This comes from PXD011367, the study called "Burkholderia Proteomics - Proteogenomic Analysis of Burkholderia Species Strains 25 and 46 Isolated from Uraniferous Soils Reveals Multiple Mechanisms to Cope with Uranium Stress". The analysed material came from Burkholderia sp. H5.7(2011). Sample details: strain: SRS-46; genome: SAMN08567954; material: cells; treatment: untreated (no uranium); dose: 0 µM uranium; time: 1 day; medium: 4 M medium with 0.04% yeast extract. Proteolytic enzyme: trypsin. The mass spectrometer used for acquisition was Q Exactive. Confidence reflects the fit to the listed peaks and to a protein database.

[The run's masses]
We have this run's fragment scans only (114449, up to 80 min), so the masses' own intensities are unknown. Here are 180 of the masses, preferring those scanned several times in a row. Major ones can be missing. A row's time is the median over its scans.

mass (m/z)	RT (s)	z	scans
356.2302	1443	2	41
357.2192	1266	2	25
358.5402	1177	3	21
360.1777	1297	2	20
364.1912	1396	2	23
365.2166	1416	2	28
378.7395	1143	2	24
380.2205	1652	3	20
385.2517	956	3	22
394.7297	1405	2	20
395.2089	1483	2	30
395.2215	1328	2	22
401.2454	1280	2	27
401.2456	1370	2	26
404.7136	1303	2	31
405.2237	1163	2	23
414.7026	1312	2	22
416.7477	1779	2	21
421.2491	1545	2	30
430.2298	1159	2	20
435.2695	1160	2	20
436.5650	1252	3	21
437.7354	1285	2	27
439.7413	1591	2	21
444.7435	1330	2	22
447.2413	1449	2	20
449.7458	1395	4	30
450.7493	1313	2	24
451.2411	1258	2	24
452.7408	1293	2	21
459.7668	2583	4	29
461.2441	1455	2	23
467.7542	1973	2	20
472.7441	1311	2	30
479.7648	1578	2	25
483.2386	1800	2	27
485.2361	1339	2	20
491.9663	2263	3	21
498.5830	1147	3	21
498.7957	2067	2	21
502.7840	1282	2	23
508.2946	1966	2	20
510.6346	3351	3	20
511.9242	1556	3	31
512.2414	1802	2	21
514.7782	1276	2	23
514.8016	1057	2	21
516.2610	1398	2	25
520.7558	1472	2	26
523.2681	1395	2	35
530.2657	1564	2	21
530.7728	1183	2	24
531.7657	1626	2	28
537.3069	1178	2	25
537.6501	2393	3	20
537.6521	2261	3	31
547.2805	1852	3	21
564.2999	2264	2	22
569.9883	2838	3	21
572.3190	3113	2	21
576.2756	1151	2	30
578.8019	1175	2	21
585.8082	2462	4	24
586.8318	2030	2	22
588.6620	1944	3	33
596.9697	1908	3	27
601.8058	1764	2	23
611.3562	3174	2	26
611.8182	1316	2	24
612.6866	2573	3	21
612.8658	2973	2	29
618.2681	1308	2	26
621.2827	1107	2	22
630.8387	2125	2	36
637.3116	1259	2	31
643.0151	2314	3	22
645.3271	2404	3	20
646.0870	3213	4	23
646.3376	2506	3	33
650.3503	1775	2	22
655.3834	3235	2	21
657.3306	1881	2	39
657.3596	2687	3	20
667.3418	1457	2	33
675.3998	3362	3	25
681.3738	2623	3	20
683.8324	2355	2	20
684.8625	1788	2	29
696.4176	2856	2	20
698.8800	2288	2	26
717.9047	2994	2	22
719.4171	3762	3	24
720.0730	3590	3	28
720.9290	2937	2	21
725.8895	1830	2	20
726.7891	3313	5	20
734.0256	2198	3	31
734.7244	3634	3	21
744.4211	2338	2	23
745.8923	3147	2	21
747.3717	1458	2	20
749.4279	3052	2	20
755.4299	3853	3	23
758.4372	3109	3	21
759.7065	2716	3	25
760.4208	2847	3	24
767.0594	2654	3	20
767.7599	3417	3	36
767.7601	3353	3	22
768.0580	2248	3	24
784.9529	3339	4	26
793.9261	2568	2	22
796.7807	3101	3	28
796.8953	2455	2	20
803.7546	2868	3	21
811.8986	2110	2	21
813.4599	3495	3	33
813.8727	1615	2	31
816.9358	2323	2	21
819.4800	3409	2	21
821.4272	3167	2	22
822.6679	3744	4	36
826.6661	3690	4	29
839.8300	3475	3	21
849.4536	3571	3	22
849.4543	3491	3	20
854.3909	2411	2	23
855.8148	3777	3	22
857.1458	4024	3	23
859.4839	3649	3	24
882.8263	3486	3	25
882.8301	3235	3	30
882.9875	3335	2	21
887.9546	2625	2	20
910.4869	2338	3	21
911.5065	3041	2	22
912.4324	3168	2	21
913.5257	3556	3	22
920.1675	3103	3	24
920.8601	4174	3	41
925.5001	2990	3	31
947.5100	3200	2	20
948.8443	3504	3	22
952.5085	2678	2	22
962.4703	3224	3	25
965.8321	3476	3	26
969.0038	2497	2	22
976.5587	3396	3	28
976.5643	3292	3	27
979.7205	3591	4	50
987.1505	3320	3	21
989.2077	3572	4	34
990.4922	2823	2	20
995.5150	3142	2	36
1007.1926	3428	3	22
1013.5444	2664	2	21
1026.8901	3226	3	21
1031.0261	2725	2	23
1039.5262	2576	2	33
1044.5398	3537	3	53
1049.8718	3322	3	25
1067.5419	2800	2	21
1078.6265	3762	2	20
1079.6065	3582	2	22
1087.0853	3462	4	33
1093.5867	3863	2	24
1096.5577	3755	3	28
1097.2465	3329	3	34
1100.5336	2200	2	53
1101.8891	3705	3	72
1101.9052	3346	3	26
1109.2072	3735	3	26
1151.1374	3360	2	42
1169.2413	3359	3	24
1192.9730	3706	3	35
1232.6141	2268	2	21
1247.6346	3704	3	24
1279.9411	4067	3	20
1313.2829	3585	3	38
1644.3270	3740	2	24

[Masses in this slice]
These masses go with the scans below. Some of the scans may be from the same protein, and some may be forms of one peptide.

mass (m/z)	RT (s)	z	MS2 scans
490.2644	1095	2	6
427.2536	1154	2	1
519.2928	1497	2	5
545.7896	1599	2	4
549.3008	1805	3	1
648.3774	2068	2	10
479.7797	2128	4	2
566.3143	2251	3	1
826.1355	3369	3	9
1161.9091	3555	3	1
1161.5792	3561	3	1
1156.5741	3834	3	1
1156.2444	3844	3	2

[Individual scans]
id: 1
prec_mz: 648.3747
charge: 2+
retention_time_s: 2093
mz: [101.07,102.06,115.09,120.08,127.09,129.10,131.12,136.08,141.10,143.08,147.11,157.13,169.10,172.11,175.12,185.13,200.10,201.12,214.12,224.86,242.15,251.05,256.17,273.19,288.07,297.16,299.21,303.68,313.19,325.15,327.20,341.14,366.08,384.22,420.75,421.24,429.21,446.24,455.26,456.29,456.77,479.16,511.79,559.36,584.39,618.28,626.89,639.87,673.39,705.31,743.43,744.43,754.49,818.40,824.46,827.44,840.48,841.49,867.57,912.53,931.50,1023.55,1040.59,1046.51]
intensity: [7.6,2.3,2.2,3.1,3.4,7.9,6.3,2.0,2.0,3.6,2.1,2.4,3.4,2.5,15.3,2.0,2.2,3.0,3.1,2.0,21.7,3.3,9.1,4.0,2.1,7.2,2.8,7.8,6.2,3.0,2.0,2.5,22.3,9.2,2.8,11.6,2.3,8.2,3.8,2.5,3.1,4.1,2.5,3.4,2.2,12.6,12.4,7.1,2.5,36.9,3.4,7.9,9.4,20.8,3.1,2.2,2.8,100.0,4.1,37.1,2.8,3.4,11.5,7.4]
What it could be:
1. AALQAPANGTLLR, 99%
Annotated peaks: 101.07 is immonium Q | 115.09 is a2 | 141.10 is int AP-CO | 143.08 is b2 | 157.13 is int AL-CO | 169.10 is int AP | 172.11 is int QA-CO | 175.12 is y1 | 185.13 is int AL | 200.10 is int QA | 242.15 is int LQ | 256.17 is b3 | 297.16 is int QAP | 313.19 is int ALQ | 384.22 is b4 | 421.24 is y8(2+) | 455.26 is b5 | 456.77 is y9(2+) | 511.79 is y10-H2O(2+) | 559.36 is y5 | 673.39 is y6 | 744.43 is y7 | 824.46 is y8-NH3 | 841.49 is y8 | 912.53 is y9 | 1023.55 is y10-NH3 | 1040.59 is y10

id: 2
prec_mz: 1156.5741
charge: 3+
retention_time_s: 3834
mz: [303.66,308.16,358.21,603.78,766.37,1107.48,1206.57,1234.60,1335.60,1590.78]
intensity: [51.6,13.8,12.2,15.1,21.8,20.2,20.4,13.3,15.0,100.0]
What it could be:
1. VTGFTNSEEAAVELTEVVPFLVQDMLETNGAR with an M+1 precursor, 55%
Annotated peaks: 358.21 is int PFL | 1107.48 is b11 | 1206.57 is b12 | 1335.60 is b13 | 1590.78 is y14

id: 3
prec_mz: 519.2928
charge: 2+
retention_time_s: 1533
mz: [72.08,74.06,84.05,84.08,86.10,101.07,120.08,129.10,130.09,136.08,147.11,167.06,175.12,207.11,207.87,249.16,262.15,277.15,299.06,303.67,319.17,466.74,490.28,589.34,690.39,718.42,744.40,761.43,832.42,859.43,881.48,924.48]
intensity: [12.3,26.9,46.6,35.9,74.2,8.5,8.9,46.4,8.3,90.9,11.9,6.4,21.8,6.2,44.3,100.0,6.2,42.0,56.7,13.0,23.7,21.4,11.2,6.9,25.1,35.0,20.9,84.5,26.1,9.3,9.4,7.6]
What it could be: no peptide assigned

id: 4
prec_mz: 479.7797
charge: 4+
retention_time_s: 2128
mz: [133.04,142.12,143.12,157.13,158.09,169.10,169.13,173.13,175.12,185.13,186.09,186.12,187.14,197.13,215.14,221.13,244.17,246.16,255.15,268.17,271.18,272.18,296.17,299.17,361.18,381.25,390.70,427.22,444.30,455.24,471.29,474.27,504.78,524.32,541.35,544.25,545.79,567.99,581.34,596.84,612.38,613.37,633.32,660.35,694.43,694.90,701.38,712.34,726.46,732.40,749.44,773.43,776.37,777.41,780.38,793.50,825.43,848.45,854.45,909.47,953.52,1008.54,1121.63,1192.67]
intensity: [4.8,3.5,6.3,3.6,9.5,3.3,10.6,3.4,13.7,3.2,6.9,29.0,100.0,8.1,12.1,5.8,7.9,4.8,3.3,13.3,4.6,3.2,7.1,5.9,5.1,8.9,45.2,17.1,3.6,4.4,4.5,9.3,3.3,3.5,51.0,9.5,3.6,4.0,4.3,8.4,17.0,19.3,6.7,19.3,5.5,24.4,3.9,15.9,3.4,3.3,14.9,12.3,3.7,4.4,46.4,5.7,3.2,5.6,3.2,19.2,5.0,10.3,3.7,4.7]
What it could be:
1. TLGAGKPVALVC[+57.0215]HAPGVLR, 99%
Annotated peaks: 133.04 is immonium C(cam) | 157.13 is int AL-CO | 158.09 is y1-NH3 | 169.10 is int AP | 175.12 is y1 | 185.13 is int AL | 186.09 is int GAG | 186.12 is int GK | 187.14 is a2 | 197.13 is b2-H2O | 215.14 is b2 | 244.17 is a3 | 268.17 is int PVA | 271.18 is y5(2+) | 299.17 is int LGAG | 381.25 is int PVAL | 444.30 is y4 | 455.24 is y8(2+) | 504.78 is y9(2+) | 524.32 is y5-NH3 | 541.35 is y5 | 567.99 is y17(3+) | 596.84 is y11(2+) | 612.38 is y6 | 694.90 is y13(2+) | 749.44 is y7 | 909.47 is y8 | 1008.54 is y9 | 1121.63 is y10 | 1192.67 is y11

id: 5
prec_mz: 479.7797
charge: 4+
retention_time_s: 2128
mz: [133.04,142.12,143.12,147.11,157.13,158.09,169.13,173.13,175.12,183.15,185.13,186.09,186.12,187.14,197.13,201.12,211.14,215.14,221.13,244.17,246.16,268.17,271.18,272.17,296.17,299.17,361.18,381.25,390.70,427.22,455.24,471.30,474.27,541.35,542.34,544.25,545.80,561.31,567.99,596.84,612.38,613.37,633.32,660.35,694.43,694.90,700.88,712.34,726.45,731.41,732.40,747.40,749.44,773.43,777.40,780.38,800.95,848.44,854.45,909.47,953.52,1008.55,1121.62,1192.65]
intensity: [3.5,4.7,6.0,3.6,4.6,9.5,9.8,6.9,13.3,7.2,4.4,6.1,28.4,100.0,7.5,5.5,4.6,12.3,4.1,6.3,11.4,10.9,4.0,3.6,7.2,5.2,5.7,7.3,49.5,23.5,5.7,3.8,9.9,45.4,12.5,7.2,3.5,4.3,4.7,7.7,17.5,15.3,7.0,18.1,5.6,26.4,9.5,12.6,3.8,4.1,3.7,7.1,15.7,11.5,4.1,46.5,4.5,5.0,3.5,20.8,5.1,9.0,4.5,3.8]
The same precursor as scan 4 and at about the same time. Shared peaks include scan 4's y8, y8(2+), y9, y10, y11, y11(2+), y13(2+) and y17(3+).
What it could be:
1. TLGAGKPVALVC[+57.0215]HAPGVLR, 99%
Annotated peaks: 133.04 is immonium C(cam) | 157.13 is int AL-CO | 158.09 is y1-NH3 | 175.12 is y1 | 185.13 is int AL | 186.09 is int GAG | 186.12 is int GK | 187.14 is a2 | 197.13 is b2-H2O | 215.14 is b2 | 244.17 is a3 | 268.17 is int PVA | 271.18 is y5(2+) | 299.17 is int LGAG | 381.25 is int PVAL | 455.24 is y8(2+) | 541.35 is y5 | 561.31 is y10(2+) | 567.99 is y17(3+) | 596.84 is y11(2+) | 612.38 is y6 | 694.90 is y13(2+) | 749.44 is y7 | 909.47 is y8 | 1008.55 is y9 | 1121.62 is y10 | 1192.65 is y11

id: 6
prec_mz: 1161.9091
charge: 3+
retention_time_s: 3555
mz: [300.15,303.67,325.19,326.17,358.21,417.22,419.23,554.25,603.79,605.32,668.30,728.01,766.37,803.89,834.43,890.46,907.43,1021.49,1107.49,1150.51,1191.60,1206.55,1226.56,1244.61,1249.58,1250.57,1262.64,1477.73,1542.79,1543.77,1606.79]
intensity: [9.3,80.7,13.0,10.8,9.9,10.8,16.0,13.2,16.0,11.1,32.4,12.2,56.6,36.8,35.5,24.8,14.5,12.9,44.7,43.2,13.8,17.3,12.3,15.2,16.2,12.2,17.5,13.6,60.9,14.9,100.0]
What it could be:
1. VTGFTNSEEAAVELTEVVPFLVQDM[+15.9949]LETNGAR with an M+1 precursor, 60%
Annotated peaks: 300.15 is int AVE | 417.22 is y4 | 803.89 is y14(2+) | 907.43 is y8 | 1107.49 is b11 | 1150.51 is y10 | 1206.55 is b12 | 1249.58 is y11 | 1606.79 is y14

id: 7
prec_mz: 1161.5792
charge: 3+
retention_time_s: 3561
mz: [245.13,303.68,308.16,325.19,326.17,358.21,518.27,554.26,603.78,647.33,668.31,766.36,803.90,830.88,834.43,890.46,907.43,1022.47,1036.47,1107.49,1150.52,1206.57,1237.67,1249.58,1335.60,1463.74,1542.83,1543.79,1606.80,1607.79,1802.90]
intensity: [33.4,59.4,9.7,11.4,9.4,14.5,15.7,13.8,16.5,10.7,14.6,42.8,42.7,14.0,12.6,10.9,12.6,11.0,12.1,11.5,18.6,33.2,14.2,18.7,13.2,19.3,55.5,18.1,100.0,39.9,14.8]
What it could be:
1. VTGFTNSEEAAVELTEVVPFLVQDM[+15.9949]LETNGAR, 90%
Annotated peaks: 358.21 is int PFL | 518.27 is y5 | 803.90 is y14(2+) | 907.43 is y8 | 1022.47 is y9 | 1036.47 is b10 | 1107.49 is b11 | 1150.52 is y10 | 1206.57 is b12 | 1249.58 is y11 | 1335.60 is b13 | 1606.80 is y14

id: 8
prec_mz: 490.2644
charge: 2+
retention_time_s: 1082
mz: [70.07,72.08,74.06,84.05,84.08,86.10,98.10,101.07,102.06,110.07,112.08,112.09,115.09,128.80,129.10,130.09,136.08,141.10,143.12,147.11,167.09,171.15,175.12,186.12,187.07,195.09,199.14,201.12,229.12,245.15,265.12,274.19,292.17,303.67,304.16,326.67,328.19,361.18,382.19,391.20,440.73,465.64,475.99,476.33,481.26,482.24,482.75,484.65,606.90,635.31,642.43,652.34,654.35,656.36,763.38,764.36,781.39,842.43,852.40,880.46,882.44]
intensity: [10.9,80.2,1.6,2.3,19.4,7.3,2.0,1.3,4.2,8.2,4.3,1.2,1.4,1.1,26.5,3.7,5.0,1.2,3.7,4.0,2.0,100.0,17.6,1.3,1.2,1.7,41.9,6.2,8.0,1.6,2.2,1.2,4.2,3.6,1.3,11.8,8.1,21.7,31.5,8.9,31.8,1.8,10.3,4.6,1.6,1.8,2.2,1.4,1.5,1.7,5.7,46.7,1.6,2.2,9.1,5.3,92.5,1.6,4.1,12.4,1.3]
What it could be:
1. VVEYKGER, 99%
Annotated peaks: 72.08 is immonium V | 84.05 is immonium E-H2O | 84.08 is immonium K-NH3 | 102.06 is immonium E | 112.09 is immonium R-NH3 | 136.08 is immonium Y | 171.15 is a2 | 175.12 is y1 | 186.12 is int KG | 187.07 is int GE | 199.14 is b2 | 201.12 is int VE-CO | 229.12 is int VE | 245.15 is y4(2+) | 292.17 is int YK | 304.16 is y2 | 326.67 is y5(2+) | 328.19 is b3 | 361.18 is y3 | 382.19 is y6-H2O(2+) | 391.20 is y6(2+) | 440.73 is y7(2+) | 481.26 is p-H2O(2+) | 652.34 is y5 | 763.38 is y6-H2O | 764.36 is y6-NH3 | 781.39 is y6 | 880.46 is y7

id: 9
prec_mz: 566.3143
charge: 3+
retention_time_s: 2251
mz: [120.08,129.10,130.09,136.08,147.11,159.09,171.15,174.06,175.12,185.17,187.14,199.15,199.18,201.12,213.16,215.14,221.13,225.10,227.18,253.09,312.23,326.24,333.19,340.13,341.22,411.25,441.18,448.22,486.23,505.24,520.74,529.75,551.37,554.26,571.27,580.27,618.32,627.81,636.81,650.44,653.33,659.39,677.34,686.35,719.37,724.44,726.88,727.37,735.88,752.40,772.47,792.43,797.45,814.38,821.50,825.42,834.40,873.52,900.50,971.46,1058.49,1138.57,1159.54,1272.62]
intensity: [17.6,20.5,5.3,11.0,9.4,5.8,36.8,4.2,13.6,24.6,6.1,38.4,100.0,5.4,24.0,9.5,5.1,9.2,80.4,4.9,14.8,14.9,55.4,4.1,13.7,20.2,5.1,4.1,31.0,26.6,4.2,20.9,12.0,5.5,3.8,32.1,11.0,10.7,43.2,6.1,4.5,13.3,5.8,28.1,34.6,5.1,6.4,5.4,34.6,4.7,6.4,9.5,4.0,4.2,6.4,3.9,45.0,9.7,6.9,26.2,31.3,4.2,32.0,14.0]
What it could be:
1. ILVVLTSHDTLGDTGR, 99%
Annotated peaks: 171.15 is int VV-CO | 175.12 is y1 | 185.17 is int LV-CO | 187.14 is int LT-CO | 199.15 is int VV | 199.18 is a2 | 213.16 is int LV | 215.14 is int LT | 225.10 is int SH | 227.18 is b2 | 253.09 is int HD | 312.23 is int LVV | 326.24 is b3 | 333.19 is y3 | 340.13 is int SHD | 441.18 is int TSHD | 448.22 is y4 | 486.23 is y9(2+) | 505.24 is y5 | 520.74 is y10-H2O(2+) | 529.75 is y10(2+) | 571.27 is y11-H2O(2+) | 580.27 is y11(2+) | 618.32 is y6 | 627.81 is y12-H2O(2+) | 636.81 is y12(2+) | 677.34 is y13-H2O(2+) | 686.35 is y13(2+) | 719.37 is y7 | 726.88 is y14-H2O(2+) | 727.37 is y14-NH3(2+) | 735.88 is y14(2+) | 792.43 is y15(2+) | 834.40 is y8 | 971.46 is y9 | 1058.49 is y10 | 1159.54 is y11 | 1272.62 is y12

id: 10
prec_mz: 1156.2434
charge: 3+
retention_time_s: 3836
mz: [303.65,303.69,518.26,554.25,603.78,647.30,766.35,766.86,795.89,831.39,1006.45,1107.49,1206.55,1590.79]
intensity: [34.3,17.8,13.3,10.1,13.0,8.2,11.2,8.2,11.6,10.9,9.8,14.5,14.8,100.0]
Relative to scan 7, this peptide measures about 16.01 Da lighter. Shared peaks include scan 7's b11, b12 and y5. Shifted by that mass, divided by the ion's charge: scan 7's y9 to 1006.45, y14 to 1590.79, y14(2+) to 795.89.
What it could be:
1. VTGFTNSEEAAVELTEVVPFLVQDMLETNGAR, 60%
Annotated peaks: 518.26 is y5 | 647.30 is y6 | 795.89 is y14(2+) | 1006.45 is y9 | 1107.49 is b11 | 1206.55 is b12 | 1590.79 is y14

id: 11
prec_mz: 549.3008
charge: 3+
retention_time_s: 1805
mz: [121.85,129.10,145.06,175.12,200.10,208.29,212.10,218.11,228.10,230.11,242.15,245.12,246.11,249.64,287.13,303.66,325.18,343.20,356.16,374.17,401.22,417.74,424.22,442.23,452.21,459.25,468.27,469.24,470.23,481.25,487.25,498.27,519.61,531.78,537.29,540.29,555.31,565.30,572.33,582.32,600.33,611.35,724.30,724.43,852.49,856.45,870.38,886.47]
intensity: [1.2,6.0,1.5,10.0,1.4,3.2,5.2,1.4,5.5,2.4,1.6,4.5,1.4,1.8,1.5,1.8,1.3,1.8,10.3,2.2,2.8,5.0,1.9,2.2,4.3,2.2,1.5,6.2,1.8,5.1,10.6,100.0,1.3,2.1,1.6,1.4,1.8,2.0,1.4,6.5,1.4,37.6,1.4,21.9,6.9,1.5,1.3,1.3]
What it could be: unassigned
Seems to contain ions of: SGTQLLPPER/2 at m/z 549.30, with 145.06 is b2 | 175.12 is y1 | 246.11 is b3 | 374.17 is b4 | 401.22 is y3 | 487.25 is b5 | 498.27 is y4 | 611.35 is y5 | 724.43 is y6 | 852.49 is y7

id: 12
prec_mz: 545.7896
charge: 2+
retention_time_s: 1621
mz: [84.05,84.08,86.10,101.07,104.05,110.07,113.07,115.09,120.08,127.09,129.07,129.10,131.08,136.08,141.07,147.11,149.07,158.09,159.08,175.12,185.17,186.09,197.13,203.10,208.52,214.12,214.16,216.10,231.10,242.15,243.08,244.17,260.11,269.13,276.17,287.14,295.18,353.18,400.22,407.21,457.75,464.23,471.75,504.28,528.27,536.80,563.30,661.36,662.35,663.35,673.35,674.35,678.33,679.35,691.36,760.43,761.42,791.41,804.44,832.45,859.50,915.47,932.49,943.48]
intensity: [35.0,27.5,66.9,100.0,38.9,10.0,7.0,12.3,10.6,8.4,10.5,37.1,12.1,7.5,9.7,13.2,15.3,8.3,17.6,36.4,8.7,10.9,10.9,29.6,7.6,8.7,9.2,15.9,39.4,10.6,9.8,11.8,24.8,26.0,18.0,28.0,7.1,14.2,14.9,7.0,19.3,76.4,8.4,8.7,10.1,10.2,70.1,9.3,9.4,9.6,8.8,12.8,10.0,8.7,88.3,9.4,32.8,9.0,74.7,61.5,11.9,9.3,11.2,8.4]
What it could be: unknown

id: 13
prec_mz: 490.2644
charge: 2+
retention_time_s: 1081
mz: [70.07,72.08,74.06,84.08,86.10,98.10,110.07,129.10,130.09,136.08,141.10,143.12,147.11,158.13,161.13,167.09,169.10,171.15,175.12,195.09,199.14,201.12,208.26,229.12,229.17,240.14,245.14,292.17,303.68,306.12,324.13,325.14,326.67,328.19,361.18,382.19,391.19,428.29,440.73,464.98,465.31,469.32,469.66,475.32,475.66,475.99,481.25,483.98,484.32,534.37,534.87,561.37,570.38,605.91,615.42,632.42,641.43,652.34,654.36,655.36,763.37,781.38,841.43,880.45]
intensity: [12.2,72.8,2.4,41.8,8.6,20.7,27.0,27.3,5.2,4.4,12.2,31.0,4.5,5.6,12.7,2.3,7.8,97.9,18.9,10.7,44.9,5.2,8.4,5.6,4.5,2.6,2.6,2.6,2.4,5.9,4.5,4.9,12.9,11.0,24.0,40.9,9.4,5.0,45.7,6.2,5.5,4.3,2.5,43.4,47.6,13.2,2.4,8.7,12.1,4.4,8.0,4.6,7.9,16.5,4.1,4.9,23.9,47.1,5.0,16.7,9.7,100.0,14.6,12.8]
The same precursor as scan 8 and at about the same time. Recurring here: scan 8's y3, y4(2+), y5, y5(2+), y6, y6(2+), y7 and y7(2+).
What it could be:
1. VVEYKGER, 99%
Annotated peaks: 72.08 is immonium V | 84.08 is immonium K-NH3 | 136.08 is immonium Y | 171.15 is a2 | 175.12 is y1 | 199.14 is b2 | 201.12 is int VE-CO | 229.12 is int VE | 245.14 is y4(2+) | 292.17 is int YK | 326.67 is y5(2+) | 328.19 is b3 | 361.18 is y3 | 382.19 is y6-H2O(2+) | 391.19 is y6(2+) | 440.73 is y7(2+) | 481.25 is p-H2O(2+) | 652.34 is y5 | 763.37 is y6-H2O | 781.38 is y6 | 880.45 is y7

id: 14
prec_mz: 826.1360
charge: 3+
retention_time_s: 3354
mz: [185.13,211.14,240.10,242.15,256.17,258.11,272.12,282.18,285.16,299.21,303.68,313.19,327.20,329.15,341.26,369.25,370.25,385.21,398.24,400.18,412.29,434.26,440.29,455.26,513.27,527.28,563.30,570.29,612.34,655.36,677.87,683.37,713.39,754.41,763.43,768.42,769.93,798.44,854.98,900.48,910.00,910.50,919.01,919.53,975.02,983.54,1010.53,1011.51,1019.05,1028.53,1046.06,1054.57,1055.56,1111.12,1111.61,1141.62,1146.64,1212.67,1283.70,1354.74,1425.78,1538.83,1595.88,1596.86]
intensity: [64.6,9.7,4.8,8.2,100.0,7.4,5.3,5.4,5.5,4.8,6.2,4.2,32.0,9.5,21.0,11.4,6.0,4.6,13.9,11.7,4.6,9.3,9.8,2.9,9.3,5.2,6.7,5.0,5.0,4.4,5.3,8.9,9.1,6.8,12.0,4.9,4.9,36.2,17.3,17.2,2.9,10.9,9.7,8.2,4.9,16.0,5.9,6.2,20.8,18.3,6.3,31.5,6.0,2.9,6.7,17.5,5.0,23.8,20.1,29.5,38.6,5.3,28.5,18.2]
What it could be: no peptide assigned

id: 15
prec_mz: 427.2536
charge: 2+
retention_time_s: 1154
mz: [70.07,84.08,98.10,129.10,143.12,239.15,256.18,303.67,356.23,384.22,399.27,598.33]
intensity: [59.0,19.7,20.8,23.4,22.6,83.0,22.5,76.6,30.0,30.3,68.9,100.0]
What it could be: no peptide assigned

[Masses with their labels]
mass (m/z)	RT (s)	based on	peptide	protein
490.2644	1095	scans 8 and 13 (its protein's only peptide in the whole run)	VVEYKGER	SET domain-containing protein-lysine N-methyltransferase (A0AAX2RQK9) (rests on one peptide)
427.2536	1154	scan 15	not assigned	-
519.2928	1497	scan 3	not assigned	-
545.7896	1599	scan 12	not assigned	-
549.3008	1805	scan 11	not assigned	-
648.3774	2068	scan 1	AALQAPANGTLLR	DUF3971 domain-containing protein (A0AB74DBT1)
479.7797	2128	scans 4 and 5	TLGAGKPVALVC[+57.0215]HAPGVLR	Type 1 glutamine amidotransferase domain-containing protein (A0AB74D3P5)
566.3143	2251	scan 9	ILVVLTSHDTLGDTGR	Type 1 glutamine amidotransferase domain-containing protein (A0AB74D3P5)
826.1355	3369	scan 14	not assigned	-
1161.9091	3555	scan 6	VTGFTNSEEAAVELTEVVPFLVQDM[+15.9949]LETNGAR with an M+1 precursor (uncertain)	a variant or close relative of Type 1 glutamine amidotransferase domain-containing protein (A0AB74D3P5), if the peptide is right
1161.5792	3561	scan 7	VTGFTNSEEAAVELTEVVPFLVQDM[+15.9949]LETNGAR	a variant or close relative of Type 1 glutamine amidotransferase domain-containing protein (A0AB74D3P5)
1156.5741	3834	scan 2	VTGFTNSEEAAVELTEVVPFLVQDMLETNGAR with an M+1 precursor (uncertain)	a variant or close relative of Type 1 glutamine amidotransferase domain-containing protein (A0AB74D3P5), if the peptide is right
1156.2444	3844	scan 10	VTGFTNSEEAAVELTEVVPFLVQDMLETNGAR (uncertain)	a variant or close relative of Type 1 glutamine amidotransferase domain-containing protein (A0AB74D3P5), if the peptide is right

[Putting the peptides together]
- Scans 4, 5, 7 and 9: 3 peptides of Type 1 glutamine amidotransferase domain-containing protein (DF015_21730, A0AB74D3P5, Burkholderia ubonensis) or of its close relatives. Scans 2, 6 and 10 may belong here too.